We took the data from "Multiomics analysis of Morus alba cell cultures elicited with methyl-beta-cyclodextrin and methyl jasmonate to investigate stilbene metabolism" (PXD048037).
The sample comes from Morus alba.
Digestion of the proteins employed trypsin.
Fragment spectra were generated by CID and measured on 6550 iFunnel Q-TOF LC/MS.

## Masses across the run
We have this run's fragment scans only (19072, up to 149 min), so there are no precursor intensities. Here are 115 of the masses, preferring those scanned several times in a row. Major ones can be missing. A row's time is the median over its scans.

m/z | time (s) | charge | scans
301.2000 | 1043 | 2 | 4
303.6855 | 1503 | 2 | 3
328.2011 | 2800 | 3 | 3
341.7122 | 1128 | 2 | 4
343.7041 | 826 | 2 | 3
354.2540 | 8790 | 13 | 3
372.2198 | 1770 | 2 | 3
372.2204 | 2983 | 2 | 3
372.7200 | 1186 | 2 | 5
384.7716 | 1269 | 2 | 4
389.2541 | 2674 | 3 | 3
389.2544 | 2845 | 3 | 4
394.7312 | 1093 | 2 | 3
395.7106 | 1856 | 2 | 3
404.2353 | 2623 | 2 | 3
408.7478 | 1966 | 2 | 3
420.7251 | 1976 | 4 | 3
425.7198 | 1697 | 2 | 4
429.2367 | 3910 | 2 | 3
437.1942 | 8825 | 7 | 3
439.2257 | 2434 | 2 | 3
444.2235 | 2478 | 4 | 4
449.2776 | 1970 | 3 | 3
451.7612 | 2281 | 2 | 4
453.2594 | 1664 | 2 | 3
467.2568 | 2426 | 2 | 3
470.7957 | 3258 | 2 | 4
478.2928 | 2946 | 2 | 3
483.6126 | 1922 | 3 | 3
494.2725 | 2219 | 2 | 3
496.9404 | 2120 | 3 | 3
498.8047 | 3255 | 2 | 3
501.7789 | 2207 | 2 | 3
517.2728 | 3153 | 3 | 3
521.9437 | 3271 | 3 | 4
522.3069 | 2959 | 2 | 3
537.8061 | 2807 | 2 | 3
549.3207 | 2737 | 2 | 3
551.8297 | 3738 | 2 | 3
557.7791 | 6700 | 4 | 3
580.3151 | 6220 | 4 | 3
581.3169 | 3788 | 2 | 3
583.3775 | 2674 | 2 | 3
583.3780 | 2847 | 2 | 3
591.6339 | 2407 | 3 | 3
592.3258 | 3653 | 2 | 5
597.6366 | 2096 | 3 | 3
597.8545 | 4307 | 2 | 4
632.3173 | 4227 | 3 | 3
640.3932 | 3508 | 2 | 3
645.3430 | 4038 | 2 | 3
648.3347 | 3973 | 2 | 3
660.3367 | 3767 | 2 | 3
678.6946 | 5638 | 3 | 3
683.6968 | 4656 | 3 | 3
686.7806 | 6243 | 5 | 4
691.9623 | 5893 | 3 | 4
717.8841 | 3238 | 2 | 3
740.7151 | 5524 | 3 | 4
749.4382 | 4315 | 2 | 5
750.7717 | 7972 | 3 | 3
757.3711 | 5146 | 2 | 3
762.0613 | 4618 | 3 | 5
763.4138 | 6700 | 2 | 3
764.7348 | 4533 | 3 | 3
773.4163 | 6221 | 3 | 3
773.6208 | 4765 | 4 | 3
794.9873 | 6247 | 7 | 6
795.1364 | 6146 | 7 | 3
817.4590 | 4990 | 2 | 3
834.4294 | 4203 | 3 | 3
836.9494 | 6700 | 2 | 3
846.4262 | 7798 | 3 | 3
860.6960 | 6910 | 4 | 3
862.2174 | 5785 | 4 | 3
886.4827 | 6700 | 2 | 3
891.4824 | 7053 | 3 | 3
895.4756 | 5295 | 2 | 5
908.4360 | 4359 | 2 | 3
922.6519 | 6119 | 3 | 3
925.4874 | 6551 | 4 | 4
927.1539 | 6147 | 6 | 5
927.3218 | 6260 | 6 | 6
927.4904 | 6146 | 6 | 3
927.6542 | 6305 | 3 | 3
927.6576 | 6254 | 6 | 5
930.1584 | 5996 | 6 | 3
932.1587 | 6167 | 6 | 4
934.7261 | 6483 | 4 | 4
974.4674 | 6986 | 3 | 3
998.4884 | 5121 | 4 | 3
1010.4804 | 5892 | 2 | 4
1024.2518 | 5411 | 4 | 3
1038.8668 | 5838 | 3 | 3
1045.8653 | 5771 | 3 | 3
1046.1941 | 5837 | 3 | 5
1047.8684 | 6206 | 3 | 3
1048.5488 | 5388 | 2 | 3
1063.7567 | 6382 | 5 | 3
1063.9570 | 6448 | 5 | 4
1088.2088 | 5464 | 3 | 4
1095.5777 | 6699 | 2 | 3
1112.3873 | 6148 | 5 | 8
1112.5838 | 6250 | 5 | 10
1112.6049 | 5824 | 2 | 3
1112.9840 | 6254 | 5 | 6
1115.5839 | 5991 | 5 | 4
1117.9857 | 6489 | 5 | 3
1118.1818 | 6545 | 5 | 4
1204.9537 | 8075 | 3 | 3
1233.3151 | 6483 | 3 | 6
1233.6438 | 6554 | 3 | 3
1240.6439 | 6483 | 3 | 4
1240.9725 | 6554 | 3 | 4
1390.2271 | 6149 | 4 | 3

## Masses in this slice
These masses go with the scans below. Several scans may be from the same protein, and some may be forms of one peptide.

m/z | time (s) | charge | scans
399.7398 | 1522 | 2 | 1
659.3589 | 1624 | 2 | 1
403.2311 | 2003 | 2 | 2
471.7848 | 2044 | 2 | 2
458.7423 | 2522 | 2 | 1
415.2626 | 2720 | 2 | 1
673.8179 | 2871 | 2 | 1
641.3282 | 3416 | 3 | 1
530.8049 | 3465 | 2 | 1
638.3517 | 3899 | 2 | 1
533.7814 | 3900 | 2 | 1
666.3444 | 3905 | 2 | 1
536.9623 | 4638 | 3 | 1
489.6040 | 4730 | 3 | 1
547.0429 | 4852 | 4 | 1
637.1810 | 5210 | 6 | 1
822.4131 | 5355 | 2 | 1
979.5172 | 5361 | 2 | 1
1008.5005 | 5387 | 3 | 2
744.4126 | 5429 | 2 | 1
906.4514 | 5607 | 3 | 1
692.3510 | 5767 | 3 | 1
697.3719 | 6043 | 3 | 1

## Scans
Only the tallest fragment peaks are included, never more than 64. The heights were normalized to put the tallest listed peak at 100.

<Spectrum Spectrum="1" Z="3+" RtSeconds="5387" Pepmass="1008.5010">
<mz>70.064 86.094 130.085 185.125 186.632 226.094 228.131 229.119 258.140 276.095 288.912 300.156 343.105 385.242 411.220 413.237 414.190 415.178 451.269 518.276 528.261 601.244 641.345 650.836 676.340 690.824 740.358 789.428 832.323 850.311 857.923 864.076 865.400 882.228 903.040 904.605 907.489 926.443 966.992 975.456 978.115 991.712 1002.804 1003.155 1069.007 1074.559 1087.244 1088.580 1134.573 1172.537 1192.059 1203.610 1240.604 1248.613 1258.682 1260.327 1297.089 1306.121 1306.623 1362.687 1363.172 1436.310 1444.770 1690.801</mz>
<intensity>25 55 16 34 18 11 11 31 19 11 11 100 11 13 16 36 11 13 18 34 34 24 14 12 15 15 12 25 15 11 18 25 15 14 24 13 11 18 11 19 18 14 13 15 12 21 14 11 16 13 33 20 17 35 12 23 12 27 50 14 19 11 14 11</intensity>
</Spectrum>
Likeliest peptide: no reliable match

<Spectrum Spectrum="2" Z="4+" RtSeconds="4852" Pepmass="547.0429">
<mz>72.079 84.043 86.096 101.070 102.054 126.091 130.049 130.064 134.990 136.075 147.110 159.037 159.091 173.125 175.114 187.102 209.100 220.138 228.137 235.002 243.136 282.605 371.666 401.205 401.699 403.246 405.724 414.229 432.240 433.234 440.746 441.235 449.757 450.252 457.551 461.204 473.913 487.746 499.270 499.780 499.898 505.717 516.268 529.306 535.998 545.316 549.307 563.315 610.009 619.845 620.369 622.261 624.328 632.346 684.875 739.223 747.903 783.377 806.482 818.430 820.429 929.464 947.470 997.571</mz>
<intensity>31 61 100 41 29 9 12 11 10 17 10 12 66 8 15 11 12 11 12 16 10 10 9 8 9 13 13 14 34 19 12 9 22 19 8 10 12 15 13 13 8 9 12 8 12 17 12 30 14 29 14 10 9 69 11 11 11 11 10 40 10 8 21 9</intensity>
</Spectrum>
Likeliest peptide: AHAVHPITAVQLEWSLWAR, 0.90
Source protein: NADP-dependent oxidoreductase domain-containing protein (L484_022319, W9QJ44, Morus notabilis)
Interpreted peaks:
- 72.079: imm. V
- 86.096: imm. L/I
- 101.070: imm. Q
- 102.054: imm. E
- 159.091: imm. W
- 209.100: b(2)
- 401.205: y(6)-NH3++
- 414.229: b(8)++
- 432.240: y(3)
- 440.746: b(9)-H2O++
- 516.268: b(5)
- 545.316: y(4)
- 563.315: b(11)++
- 619.845: b(12)++
- 632.346: y(5)
- 818.430: y(6)
- 929.464: y(7)-H2O
- 947.470: y(7)
- 997.571: b(10)

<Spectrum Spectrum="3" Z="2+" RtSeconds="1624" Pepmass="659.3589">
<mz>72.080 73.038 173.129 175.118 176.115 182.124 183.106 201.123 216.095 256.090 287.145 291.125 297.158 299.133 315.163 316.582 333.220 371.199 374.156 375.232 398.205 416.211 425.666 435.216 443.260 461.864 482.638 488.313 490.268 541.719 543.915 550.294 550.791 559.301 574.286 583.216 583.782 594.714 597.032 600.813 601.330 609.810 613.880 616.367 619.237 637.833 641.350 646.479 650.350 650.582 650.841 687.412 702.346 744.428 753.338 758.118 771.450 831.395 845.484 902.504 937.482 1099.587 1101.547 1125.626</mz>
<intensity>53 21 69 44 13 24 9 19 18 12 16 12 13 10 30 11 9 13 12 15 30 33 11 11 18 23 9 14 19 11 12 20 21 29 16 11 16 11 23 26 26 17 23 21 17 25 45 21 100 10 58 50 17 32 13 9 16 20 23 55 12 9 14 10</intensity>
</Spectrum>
Likeliest peptide: VTNTGTGAQLTVR, 0.99
Source protein: Wound-induced protein WIN2 (L484_024571, W9RI60, Morus notabilis)
Interpreted peaks:
- 72.080: imm. V
- 173.129: a(2)
- 175.118: y(1)
- 201.123: b(2)
- 216.095: internal TN
- 297.158: b(3)-H2O
- 315.163: b(3)
- 375.232: y(3)
- 398.205: b(4)-H2O
- 416.211: b(4)
- 488.313: y(4)
- 550.294: y(11)-H2O++
- 550.791: y(11)-NH3++
- 559.301: y(11)++
- 574.286: b(6)
- 600.813: y(12)-H2O++
- 616.367: y(5)
- 650.350: prec-H2O++
- 650.841: prec-NH3++
- 687.412: y(6)
- 702.346: b(8)
- 744.428: y(7)
- 845.484: y(8)
- 902.504: y(9)
- 1099.587: y(11)-H2O

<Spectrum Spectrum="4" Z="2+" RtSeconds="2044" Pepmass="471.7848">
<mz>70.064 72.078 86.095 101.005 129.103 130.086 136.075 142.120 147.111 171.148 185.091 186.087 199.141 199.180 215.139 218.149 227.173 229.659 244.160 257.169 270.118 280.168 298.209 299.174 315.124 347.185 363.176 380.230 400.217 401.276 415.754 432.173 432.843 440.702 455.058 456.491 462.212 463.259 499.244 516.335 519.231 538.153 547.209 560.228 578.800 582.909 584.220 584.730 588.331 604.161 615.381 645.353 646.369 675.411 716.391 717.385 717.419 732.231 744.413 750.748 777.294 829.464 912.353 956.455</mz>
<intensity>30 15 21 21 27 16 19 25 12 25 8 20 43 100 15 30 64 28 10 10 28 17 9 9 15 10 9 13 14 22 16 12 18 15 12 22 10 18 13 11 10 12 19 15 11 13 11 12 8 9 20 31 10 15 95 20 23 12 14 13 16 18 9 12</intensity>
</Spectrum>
Likeliest peptide: LLAGGEALAK, 0.99
Source protein: Ureidoglycolate hydrolase (L484_016363, W9QEA9, Morus notabilis)
Interpreted peaks:
- 86.095: imm. L/I
- 130.086: y(1)-NH3
- 147.111: y(1)
- 186.087: internal AGG
- 199.180: a(2)
- 218.149: y(2)
- 227.173: b(2)
- 298.209: b(3)
- 463.259: prec-NH3++
- 588.331: y(6)
- 645.353: y(7)
- 716.391: y(8)
- 829.464: y(9)

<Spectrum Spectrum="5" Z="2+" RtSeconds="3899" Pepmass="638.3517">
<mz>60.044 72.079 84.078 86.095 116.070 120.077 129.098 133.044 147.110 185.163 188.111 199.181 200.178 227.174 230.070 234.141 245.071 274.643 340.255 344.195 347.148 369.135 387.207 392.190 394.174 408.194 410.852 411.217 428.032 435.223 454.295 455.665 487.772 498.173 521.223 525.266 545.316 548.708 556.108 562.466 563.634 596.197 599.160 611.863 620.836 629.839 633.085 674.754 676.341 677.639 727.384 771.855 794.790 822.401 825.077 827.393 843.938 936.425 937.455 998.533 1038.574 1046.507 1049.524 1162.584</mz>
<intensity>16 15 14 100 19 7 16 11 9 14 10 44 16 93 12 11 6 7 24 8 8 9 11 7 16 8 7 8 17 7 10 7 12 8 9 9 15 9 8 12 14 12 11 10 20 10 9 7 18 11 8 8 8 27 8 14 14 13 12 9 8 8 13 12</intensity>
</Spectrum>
Likeliest peptide: LLLNSDLLC[Carbamidomethyl]SK, 0.99
Source protein: Histidine biosynthesis bifunctional protein hisIE (L484_010354, W9RWJ8, Morus notabilis)
Interpreted peaks:
- 60.044: imm. S
- 86.095: imm. L/I
- 133.044: imm. C(cam)
- 147.110: y(1)
- 199.181: a(2)
- 227.174: b(2)
- 234.141: y(2)
- 340.255: b(3)
- 387.207: internal LLC[Carbamidomethyl]
- 394.174: y(3)
- 454.295: b(4)
- 525.266: y(9)++
- 629.839: prec-NH3++
- 822.401: y(7)
- 936.425: y(8)
- 1049.524: y(9)

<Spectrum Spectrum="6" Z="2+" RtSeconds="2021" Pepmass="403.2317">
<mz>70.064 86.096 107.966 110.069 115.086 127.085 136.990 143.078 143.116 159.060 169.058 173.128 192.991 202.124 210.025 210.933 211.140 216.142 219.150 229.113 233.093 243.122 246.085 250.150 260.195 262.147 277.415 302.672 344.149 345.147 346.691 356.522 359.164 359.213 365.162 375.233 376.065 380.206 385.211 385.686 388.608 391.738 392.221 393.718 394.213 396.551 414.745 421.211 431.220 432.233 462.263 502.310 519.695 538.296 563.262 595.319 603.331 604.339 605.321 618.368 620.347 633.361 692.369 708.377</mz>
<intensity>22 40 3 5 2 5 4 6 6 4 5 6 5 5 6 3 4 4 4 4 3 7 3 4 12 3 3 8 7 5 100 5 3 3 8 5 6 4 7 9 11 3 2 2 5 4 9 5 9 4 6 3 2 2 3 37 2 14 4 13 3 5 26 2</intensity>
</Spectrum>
Likeliest peptide: LPGYLSR, 0.98
Source protein: Acetolactate synthase (L484_001099, W9R5V6, Morus notabilis)
Interpreted peaks:
- 70.064: imm. P
- 86.096: imm. L/I
- 211.140: b(2)
- 250.150: b(3)-H2O
- 262.147: y(2)
- 346.691: y(6)++
- 375.233: y(3)
- 431.220: b(4)
- 538.296: y(4)
- 595.319: y(5)
- 692.369: y(6)

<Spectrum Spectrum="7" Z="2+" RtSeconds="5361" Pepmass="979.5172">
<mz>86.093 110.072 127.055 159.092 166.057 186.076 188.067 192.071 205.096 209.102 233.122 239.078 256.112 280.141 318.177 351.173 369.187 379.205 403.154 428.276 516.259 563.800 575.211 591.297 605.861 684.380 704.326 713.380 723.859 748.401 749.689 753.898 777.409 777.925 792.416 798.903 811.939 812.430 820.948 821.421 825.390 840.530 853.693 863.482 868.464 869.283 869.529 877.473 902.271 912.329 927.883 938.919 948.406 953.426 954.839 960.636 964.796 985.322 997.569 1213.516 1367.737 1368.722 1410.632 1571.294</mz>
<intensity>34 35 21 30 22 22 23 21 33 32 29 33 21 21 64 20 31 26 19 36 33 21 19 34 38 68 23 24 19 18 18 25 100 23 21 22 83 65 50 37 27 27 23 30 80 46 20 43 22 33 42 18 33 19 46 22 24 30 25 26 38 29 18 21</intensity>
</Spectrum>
Compared with scan 2, this peptide measures about 227.12 Da lighter. Shared peaks include that scan's b(2), b(5) and b(10). Moved by the same mass: that scan's y(6) to 591.297 (y(4) here).
Likeliest peptide: AHAVHPITAVQLEWSLW, 0.99
Source protein: NADP-dependent oxidoreductase domain-containing protein (L484_022319, W9QJ44, Morus notabilis)
Interpreted peaks:
- 110.072: imm. H
- 159.092: imm. W
- 205.096: y(1)
- 209.102: b(2)
- 280.141: b(3)
- 318.177: y(2)
- 379.205: b(4)
- 516.259: b(5)
- 591.297: y(4)
- 684.380: b(13)++
- 777.409: b(14)++
- 811.939: b(15)-H2O++
- 812.430: b(15)-NH3++
- 868.464: b(16)-H2O++
- 877.473: b(16)++
- 997.569: b(10)
- 1367.737: b(13)

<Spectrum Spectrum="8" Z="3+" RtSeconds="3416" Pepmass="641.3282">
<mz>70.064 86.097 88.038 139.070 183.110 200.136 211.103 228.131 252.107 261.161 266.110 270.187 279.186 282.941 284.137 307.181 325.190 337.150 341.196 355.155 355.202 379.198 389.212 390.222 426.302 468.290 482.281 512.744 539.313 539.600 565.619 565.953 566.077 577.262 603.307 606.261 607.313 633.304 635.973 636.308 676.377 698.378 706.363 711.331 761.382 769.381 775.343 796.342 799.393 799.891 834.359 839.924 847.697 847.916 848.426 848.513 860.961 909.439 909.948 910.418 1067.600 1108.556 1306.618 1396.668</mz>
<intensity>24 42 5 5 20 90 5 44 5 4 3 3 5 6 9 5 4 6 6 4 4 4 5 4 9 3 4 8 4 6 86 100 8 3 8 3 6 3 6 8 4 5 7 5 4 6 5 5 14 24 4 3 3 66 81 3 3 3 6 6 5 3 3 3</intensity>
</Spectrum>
Likeliest peptide: NLPWFRPENLEHNQK, 0.90
Source protein: NADP-dependent oxidoreductase domain-containing protein (L484_022319, W9QJ44, Morus notabilis)
Interpreted peaks:
- 70.064: imm. P
- 86.097: imm. L/I
- 200.136: a(2)
- 228.131: b(2)
- 307.181: b(3)-H2O
- 325.190: b(3)
- 389.212: y(3)
- 565.619: y(13)+++
- 565.953: y(13)+++ isotope
- 603.307: y(14)+++
- 706.363: y(11)++
- 799.393: y(12)++
- 799.891: y(12)++ isotope
- 847.916: y(13)++
- 848.426: y(13)++ isotope
- 1108.556: y(9)

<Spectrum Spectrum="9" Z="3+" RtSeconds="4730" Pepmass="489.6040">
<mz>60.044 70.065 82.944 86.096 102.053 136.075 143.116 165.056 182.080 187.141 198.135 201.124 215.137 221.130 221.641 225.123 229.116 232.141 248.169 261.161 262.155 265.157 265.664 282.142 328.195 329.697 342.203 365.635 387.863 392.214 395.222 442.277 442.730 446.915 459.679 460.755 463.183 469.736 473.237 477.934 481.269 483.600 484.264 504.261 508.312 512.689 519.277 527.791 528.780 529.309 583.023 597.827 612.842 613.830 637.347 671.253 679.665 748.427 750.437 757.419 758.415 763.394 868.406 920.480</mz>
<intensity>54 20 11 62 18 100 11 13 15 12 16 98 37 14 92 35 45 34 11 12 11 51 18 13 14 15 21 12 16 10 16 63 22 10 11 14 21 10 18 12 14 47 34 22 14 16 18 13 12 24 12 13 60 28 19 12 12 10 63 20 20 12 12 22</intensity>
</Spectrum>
Likeliest peptide: unidentified

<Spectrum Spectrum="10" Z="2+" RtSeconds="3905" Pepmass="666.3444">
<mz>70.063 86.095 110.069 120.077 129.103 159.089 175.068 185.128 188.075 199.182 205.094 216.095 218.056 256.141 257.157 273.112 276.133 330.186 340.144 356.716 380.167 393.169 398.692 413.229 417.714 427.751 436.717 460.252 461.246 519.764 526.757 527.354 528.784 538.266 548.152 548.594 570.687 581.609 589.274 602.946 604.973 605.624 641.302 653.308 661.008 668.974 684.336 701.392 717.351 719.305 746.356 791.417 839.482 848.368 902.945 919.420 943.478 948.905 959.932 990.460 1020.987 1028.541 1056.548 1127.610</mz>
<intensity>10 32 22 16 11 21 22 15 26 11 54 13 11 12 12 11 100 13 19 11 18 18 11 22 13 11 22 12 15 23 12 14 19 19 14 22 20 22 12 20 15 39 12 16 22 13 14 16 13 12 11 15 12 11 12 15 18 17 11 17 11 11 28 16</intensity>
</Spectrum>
Likeliest peptide: KGC[Carbamidomethyl]TPSQLALAW, 0.45
Source protein: NADP-dependent oxidoreductase domain-containing protein (L484_022319, W9QJ44, Morus notabilis), if the peptide is right
Interpreted peaks:
- 70.063: imm. P
- 86.095: imm. L/I
- 159.089: imm. W
- 205.094: y(1)
- 276.133: y(2)
- 436.717: b(8)++
- 460.252: y(4)
- 519.764: b(10)-H2O++
- 528.784: b(10)++
- 701.392: y(6)
- 943.478: b(9)
- 1056.548: b(10)
- 1127.610: b(11)

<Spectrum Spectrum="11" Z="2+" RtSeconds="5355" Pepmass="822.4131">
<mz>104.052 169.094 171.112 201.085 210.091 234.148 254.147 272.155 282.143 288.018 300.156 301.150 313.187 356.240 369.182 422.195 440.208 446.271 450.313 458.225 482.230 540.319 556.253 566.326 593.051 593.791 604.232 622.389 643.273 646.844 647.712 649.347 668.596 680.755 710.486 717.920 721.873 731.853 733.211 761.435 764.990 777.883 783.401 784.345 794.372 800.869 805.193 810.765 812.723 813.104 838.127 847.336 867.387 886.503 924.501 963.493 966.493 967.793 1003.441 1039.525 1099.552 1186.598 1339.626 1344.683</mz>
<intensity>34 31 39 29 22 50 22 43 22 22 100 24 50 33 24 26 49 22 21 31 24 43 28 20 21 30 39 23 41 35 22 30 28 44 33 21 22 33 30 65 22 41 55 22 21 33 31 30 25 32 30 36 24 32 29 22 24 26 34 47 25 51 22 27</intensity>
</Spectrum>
Likeliest peptide: EAVSAFDYIETALSK, 0.99
Source protein: protein-serine/threonine phosphatase (L484_017250, W9S4N3, Morus notabilis)
Interpreted peaks:
- 201.085: b(2)
- 234.148: y(2)
- 282.143: b(3)-H2O
- 300.156: b(3)
- 369.182: b(4)-H2O
- 440.208: b(5)-H2O
- 458.225: b(5)
- 761.435: y(7)
- 924.501: y(8)
- 1039.525: y(9)
- 1186.598: y(10)
- 1344.683: y(12)

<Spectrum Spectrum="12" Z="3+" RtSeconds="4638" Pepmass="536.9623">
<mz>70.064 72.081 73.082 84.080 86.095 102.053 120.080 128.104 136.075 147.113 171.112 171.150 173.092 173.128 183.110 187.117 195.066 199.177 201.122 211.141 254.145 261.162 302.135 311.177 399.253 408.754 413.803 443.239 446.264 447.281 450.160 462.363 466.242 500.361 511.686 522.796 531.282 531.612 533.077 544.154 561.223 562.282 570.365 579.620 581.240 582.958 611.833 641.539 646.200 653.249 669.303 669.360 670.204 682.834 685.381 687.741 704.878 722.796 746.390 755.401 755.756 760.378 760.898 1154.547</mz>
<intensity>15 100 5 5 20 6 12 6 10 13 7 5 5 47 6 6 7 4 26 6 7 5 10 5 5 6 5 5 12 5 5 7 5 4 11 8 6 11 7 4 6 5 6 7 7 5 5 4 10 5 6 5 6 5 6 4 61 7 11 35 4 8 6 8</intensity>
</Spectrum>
Likeliest peptide: VTAELLFGADNPVIK with a sodium ion in place of a proton (+21.982 Da) (unlocalised), 0.30
Source protein: Aspartate aminotransferase (L484_014455, W9QJN2, Morus notabilis), if the peptide is right
Interpreted peaks:
- 70.064: imm. P
- 72.081: imm. V
- 84.080: imm. K-NH3
- 86.095: imm. L/I
- 120.080: imm. F
- 147.113: y(1)
- 173.092: internal TA
- 173.128: a(2)
- 201.122: b(2)
- 261.162: internal LF
- 531.282: prec-NH3+++
- 570.365: y(5)
- 669.360: y(12)++
- 704.878: y(13)++
- 746.390: y(14)-H2O++
- 755.401: y(14)++

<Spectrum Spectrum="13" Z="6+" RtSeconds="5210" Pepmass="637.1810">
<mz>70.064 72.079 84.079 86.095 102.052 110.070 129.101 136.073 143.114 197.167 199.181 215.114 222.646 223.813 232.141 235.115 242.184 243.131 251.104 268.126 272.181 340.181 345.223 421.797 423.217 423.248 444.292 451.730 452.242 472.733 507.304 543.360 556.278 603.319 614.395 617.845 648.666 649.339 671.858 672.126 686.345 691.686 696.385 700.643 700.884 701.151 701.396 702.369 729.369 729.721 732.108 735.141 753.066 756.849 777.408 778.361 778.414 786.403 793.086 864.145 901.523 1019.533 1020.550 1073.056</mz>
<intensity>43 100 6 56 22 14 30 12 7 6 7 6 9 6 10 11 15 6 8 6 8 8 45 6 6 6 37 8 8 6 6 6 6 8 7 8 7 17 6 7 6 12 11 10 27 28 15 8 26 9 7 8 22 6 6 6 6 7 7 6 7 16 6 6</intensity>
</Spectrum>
Likeliest peptide: LKPTSSYLEPGGTIEIPHPLESLHHEVELAVVIGR, 0.60
Source protein: Acylpyruvase FAHD1 (L484_007204, W9SF71, Morus notabilis), if the peptide is right
Interpreted peaks:
- 70.064: imm. P
- 72.079: imm. V
- 84.079: imm. K-NH3
- 86.095: imm. L/I
- 110.070: imm. H
- 136.073: imm. Y
- 215.114: y(2)-NH3
- 222.646: y(4)++
- 232.141: y(2)
- 242.184: b(2)
- 243.131: internal LE
- 272.181: y(5)++
- 345.223: y(3)
- 444.292: y(4)
- 543.360: y(5)
- 614.395: y(6)
- 777.408: b(7)
- 778.414: b(15)-H2O++
- 1019.533: b(9)

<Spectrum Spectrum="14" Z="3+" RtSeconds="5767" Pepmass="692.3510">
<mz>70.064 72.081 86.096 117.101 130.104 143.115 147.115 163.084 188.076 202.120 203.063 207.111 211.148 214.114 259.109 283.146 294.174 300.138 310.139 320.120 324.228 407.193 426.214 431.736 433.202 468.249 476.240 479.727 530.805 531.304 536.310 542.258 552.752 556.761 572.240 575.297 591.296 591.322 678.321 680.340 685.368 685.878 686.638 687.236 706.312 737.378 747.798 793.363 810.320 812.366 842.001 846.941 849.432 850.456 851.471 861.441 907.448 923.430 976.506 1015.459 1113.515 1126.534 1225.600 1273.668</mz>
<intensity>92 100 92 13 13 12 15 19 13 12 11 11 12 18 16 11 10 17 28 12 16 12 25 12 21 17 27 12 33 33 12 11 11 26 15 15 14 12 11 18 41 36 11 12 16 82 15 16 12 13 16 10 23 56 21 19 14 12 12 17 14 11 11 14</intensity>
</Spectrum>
Likeliest peptide: FDGIAMAPPDPILGVSEAFK, 0.90
Source protein: Aspartate aminotransferase (L484_014455, W9QJN2, Morus notabilis)
Interpreted peaks:
- 70.064: imm. P
- 72.081: imm. V
- 86.096: imm. L/I
- 147.115: y(1)
- 294.174: y(2)
- 300.138: internal MAP
- 310.139: internal PPD
- 320.120: b(3)
- 324.228: internal PIL
- 407.193: internal PPDP
- 433.202: b(4)
- 476.240: y(4)-H2O
- 530.805: y(10)++
- 531.304: y(10)++ isotope
- 678.321: a(7)
- 685.368: y(13)++
- 706.312: b(7)
- 737.378: y(7)
- 850.456: y(8)
- 1015.459: b(10)
- 1225.600: b(12)

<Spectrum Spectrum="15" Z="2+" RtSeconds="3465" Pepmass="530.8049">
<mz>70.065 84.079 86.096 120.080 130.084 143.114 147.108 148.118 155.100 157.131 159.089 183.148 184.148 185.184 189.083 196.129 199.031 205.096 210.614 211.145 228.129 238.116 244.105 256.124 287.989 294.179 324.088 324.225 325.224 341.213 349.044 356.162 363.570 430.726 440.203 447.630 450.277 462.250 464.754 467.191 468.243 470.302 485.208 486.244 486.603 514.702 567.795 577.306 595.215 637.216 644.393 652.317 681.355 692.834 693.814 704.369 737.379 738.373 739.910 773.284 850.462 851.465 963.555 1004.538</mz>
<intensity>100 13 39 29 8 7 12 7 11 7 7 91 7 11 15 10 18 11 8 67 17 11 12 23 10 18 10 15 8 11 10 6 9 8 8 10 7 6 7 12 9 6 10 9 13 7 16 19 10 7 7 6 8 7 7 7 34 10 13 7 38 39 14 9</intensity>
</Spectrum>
Compared with scan 14, this peptide measures about 1014.44 Da lighter. Recurring here: scan 14's y(2), y(7) and y(8).
Likeliest peptide: PILGVSEAFK, 0.50
Source protein: Aspartate aminotransferase (L484_014455, W9QJN2, Morus notabilis), if the peptide is right
Interpreted peaks:
- 70.065: imm. P
- 86.096: imm. L/I
- 120.080: imm. F
- 130.084: y(1)-NH3
- 183.148: a(2)
- 211.145: b(2)
- 294.179: y(2)
- 324.225: b(3)
- 737.379: y(7)
- 850.462: y(8)
- 851.465: y(8) isotope
- 963.555: y(9)

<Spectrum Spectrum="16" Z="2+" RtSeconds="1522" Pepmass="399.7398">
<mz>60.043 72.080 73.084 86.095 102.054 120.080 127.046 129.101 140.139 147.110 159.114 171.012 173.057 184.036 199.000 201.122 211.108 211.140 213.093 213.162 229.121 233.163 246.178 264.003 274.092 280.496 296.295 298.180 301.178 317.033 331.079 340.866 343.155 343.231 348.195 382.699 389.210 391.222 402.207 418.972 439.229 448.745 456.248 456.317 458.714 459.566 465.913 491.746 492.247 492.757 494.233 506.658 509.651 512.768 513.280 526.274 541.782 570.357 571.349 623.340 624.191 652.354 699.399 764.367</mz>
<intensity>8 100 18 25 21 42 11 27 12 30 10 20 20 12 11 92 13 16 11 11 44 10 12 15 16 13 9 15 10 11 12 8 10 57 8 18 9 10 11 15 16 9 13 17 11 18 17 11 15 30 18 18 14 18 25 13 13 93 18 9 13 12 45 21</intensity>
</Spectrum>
Likeliest peptide: VENLPVK, 0.99
Source protein: Acetolactate synthase (L484_001099, W9R5V6, Morus notabilis)
Interpreted peaks:
- 72.080: imm. V
- 73.084: imm. V isotope
- 86.095: imm. L/I
- 102.054: imm. E
- 129.101: y(1)-H2O
- 147.110: y(1)
- 201.122: a(2)
- 211.108: b(2)-H2O
- 229.121: b(2)
- 246.178: y(2)
- 343.155: b(3)
- 343.231: y(3)
- 391.222: prec-NH3++
- 456.248: b(4)
- 456.317: y(4)
- 570.357: y(5)
- 652.354: b(6)
- 699.399: y(6)

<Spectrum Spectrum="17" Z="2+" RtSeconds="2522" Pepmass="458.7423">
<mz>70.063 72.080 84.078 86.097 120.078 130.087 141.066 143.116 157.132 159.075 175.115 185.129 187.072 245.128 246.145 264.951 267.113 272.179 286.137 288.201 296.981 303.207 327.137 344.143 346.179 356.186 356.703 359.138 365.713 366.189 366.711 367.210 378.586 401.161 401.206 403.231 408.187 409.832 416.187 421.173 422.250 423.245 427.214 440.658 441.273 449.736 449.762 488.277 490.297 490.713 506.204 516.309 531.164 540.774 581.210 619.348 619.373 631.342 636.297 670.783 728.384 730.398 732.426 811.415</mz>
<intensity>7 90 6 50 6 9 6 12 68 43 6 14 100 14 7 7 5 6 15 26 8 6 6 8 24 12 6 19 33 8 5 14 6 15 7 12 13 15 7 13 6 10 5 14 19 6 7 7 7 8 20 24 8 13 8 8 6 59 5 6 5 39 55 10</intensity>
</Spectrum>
Likeliest peptide: DAVDLDIR, 0.99
Source protein: Heat shock protein 90 (L484_020019, W9SBQ7, Morus notabilis)
Interpreted peaks:
- 72.080: imm. V
- 86.097: imm. L/I
- 159.075: a(2)
- 175.115: y(1)
- 187.072: b(2)
- 286.137: b(3)
- 288.201: y(2)
- 344.143: internal DLD
- 356.703: y(6)-H2O++
- 365.713: y(6)++
- 401.161: b(4)
- 403.231: y(3)
- 449.736: prec-H2O++
- 516.309: y(4)
- 631.342: y(5)
- 730.398: y(6)

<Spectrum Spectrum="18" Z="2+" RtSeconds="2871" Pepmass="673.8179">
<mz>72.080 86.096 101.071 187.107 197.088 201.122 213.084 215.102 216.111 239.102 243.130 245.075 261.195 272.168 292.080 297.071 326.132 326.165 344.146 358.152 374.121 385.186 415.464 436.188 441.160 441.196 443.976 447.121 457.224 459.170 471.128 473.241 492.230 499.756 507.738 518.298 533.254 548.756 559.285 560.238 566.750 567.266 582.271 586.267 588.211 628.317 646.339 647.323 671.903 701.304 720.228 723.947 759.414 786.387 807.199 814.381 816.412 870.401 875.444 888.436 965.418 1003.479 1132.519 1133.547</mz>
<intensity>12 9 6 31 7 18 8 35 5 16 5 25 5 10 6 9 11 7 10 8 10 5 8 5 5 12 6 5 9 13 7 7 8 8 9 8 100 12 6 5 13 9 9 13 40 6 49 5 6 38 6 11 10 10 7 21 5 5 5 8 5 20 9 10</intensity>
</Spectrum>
Likeliest peptide: no peptide assigned

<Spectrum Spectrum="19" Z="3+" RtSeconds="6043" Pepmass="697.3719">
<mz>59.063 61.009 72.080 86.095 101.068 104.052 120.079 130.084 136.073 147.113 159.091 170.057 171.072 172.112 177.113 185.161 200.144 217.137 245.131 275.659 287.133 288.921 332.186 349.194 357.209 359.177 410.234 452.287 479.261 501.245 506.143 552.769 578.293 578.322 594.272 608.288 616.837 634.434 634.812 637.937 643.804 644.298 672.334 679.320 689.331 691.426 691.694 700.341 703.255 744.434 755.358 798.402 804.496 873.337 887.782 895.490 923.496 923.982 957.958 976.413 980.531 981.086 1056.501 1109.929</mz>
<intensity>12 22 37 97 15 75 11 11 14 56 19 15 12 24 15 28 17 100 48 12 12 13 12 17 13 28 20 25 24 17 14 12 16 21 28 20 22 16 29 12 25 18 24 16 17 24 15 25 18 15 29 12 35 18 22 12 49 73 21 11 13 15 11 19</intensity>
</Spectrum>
Likeliest peptide: MLNEDELRDAVLLVFANK, 0.99
Source protein: ADP-ribosylation factor 2 (L484_018782, W9RIR7, Morus notabilis)
Interpreted peaks:
- 72.080: imm. V
- 86.095: imm. L/I
- 104.052: imm. M
- 120.079: imm. F
- 130.084: y(1)-NH3
- 147.113: y(1)
- 217.137: a(2)
- 245.131: b(2)
- 332.186: y(3)
- 359.177: b(3)
- 452.287: y(8)++
- 479.261: y(4)
- 501.245: b(8)++
- 578.322: y(5)
- 594.272: b(10)++
- 634.812: b(11)-H2O++
- 643.804: b(11)++
- 691.426: y(6)
- 691.694: prec-NH3+++
- 700.341: b(12)++
- 744.434: y(13)++
- 804.496: y(7)
- 923.496: y(16)++

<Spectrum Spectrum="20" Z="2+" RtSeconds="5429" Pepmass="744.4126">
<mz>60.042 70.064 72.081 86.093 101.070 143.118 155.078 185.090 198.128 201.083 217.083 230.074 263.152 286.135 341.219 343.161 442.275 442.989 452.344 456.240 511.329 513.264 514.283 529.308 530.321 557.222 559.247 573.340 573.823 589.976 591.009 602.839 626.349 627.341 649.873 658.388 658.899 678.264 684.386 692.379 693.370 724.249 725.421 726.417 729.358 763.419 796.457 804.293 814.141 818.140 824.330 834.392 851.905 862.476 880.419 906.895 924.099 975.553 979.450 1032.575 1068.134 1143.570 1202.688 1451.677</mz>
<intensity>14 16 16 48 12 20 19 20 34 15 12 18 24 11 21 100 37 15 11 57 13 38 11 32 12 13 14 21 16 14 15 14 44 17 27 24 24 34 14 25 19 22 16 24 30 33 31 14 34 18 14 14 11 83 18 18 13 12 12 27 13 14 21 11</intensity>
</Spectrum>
Likeliest peptide: [Carbamyl]-ELGIGIVAYSPLGR, 0.90
Source protein: NADP-dependent oxidoreductase domain-containing protein (L484_022319, W9QJ44, Morus notabilis)
Interpreted peaks:
- 70.064: imm. P
- 72.081: imm. V
- 185.090: internal SP
- 286.135: b(2)
- 341.219: internal LGIG
- 343.161: b(3)
- 442.275: y(4)
- 456.240: b(4)
- 513.264: b(5)
- 529.308: y(5)
- 573.340: y(11)++
- 626.349: b(6)
- 649.873: y(13)-NH3++
- 658.388: y(13)++
- 692.379: y(6)
- 725.421: b(7)
- 763.419: y(7)
- 796.457: b(8)
- 862.476: y(8)
- 975.553: y(9)
- 1032.575: y(10)
- 1202.688: y(12)

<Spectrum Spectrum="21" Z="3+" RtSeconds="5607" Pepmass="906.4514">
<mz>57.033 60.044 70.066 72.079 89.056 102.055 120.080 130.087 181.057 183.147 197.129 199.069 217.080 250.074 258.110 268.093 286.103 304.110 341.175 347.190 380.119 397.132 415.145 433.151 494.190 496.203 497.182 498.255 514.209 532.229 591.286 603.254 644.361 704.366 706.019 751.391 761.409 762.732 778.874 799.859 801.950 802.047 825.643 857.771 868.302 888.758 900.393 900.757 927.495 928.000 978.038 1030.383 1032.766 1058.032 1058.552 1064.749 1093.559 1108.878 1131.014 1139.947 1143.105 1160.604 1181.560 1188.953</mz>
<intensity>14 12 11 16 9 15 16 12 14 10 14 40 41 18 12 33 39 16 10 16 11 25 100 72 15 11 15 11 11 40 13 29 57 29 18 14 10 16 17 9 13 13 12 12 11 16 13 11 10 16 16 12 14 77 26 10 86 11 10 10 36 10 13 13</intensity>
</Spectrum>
Likeliest peptide: [Acetyl]-STSELAC[Carbamidomethyl]TYAALILHDDGIPITADK, 0.45; alternatively STSELAC[Carbamidomethyl]TYAALILHDDGIPITADK[Acetyl], 0.10
Source protein: 60S acidic ribosomal protein P1-1 (L484_003256, W9RA28, Morus notabilis), if the peptide is right
Interpreted peaks for the leading candidate:
- 60.044: imm. S
- 70.066: imm. P
- 102.055: a(1)
- 130.087: y(1)-NH3
- 591.286: y(11)++
- 644.361: y(6)
- 704.366: y(13)++
- 900.757: prec-NH3+++
- 1181.560: y(11)

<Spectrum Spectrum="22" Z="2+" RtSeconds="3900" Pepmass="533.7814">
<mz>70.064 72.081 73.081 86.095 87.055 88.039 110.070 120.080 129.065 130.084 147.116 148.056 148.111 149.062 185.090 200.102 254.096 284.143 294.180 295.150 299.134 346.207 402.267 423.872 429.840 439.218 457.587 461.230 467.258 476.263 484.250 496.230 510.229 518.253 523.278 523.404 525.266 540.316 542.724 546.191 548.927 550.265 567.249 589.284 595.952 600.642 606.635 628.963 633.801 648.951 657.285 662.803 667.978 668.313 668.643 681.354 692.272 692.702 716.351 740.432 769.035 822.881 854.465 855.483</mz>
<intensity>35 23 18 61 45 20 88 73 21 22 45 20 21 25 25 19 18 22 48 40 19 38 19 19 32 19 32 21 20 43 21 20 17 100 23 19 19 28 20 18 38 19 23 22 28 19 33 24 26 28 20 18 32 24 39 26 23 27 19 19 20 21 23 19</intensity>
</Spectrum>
Likeliest peptide: DPNSIFVFK, 0.99
Source protein: 40S ribosomal protein S24 (L484_006178, W9QSW1, Morus notabilis)
Interpreted peaks:
- 70.064: imm. P
- 72.081: imm. V
- 86.095: imm. L/I
- 87.055: imm. N
- 88.039: a(1)
- 120.080: imm. F
- 130.084: y(1)-NH3
- 185.090: a(2)
- 294.180: y(2)
- 299.134: a(3)
- 467.258: y(8)-H2O++
- 476.263: y(8)++
- 525.266: prec-NH3++
- 540.316: y(4)
- 657.285: b(6)-NH3
- 740.432: y(6)
- 854.465: y(7)

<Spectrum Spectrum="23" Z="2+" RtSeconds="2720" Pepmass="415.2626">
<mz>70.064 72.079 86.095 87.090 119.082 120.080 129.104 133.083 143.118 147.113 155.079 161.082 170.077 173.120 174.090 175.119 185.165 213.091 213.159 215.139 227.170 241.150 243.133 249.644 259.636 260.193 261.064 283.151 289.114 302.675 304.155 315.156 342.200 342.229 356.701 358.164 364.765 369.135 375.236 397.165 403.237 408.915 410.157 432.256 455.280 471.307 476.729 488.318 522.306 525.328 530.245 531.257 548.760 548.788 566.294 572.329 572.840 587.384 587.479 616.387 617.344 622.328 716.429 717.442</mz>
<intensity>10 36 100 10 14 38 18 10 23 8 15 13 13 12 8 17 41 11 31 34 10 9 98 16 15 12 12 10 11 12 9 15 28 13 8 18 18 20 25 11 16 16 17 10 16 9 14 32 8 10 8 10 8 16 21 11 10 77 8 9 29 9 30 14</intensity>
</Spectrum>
Likeliest peptide: LEVLLSR, 0.95
Source protein: 40S ribosomal protein S24 (L484_006178, W9QSW1, Morus notabilis)
Interpreted peaks:
- 72.079: imm. V
- 86.095: imm. L/I
- 175.119: y(1)
- 215.139: a(2)
- 243.133: b(2)
- 342.200: b(3)
- 375.236: y(3)
- 455.280: b(4)
- 488.318: y(4)
- 587.384: y(5)
- 716.429: y(6)

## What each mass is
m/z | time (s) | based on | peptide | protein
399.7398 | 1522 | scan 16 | VENLPVK | Acetolactate synthase (W9R5V6)
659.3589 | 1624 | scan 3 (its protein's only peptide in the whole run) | VTNTGTGAQLTVR | Wound-induced protein WIN2 (W9RI60) (rests on one peptide)
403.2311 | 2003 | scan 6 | LPGYLSR | Acetolactate synthase (W9R5V6)
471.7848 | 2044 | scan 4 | LLAGGEALAK | Ureidoglycolate hydrolase (W9QEA9)
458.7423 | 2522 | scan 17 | DAVDLDIR | Heat shock protein 90 (W9SBQ7)
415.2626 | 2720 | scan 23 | LEVLLSR | 40S ribosomal protein S24 (W9QSW1)
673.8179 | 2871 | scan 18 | unknown | -
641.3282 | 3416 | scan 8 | NLPWFRPENLEHNQK | NADP-dependent oxidoreductase domain-containing protein (W9QJ44)
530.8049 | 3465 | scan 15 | PILGVSEAFK (uncertain) | Aspartate aminotransferase (W9QJN2), if the peptide is right
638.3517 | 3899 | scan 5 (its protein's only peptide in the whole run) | LLLNSDLLC[Carbamidomethyl]SK | Histidine biosynthesis bifunctional protein hisIE (W9RWJ8) (rests on one peptide)
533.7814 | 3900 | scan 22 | DPNSIFVFK | 40S ribosomal protein S24 (W9QSW1)
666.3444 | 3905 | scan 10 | KGC[Carbamidomethyl]TPSQLALAW (only a guess) | NADP-dependent oxidoreductase domain-containing protein (W9QJ44), if the peptide is right
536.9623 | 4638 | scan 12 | VTAELLFGADNPVIK + a sodium ion in place of a proton (+21.982 Da) (site open) (only a guess) | Aspartate aminotransferase (W9QJN2), if the peptide is right
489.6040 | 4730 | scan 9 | unknown | -
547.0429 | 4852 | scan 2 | AHAVHPITAVQLEWSLWAR | NADP-dependent oxidoreductase domain-containing protein (W9QJ44)
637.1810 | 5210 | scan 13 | LKPTSSYLEPGGTIEIPHPLESLHHEVELAVVIGR (uncertain) | Acylpyruvase FAHD1 (W9SF71), if the peptide is right
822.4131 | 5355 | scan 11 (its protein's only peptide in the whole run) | EAVSAFDYIETALSK | protein-serine/threonine phosphatase (W9S4N3) (rests on one peptide)
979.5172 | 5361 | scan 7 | AHAVHPITAVQLEWSLW | NADP-dependent oxidoreductase domain-containing protein (W9QJ44)
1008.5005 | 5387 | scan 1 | unknown | -
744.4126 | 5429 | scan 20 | [Carbamyl]-ELGIGIVAYSPLGR | NADP-dependent oxidoreductase domain-containing protein (W9QJ44)
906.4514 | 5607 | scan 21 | [Acetyl]-STSELAC[Carbamidomethyl]TYAALILHDDGIPITADK (only a guess) | 60S acidic ribosomal protein P1-1 (W9RA28), if the peptide is right
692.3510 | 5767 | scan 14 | FDGIAMAPPDPILGVSEAFK | Aspartate aminotransferase (W9QJN2)
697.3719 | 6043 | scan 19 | MLNEDELRDAVLLVFANK | ADP-ribosylation factor 2 (W9RIR7)

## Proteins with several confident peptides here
- Scans 2, 7, 8 and 20: 4 peptides of NADP-dependent oxidoreductase domain-containing protein (L484_022319, W9QJ44, Morus notabilis). These scans cover residues 171-189, 201-214 and 235-249 of its 344 residues. Scan 10 may belong here too.
- Scans 6 and 16: 2 peptides of Acetolactate synthase (L484_001099, W9R5V6, Morus notabilis). These scans cover residues 268-274 and 549-555 of its 666 residues.
- Scans 22 and 23: 2 peptides of 40S ribosomal protein S24 (L484_006178, W9QSW1, Morus notabilis). These scans cover residues 53-61 and 99-105 of its 160 residues.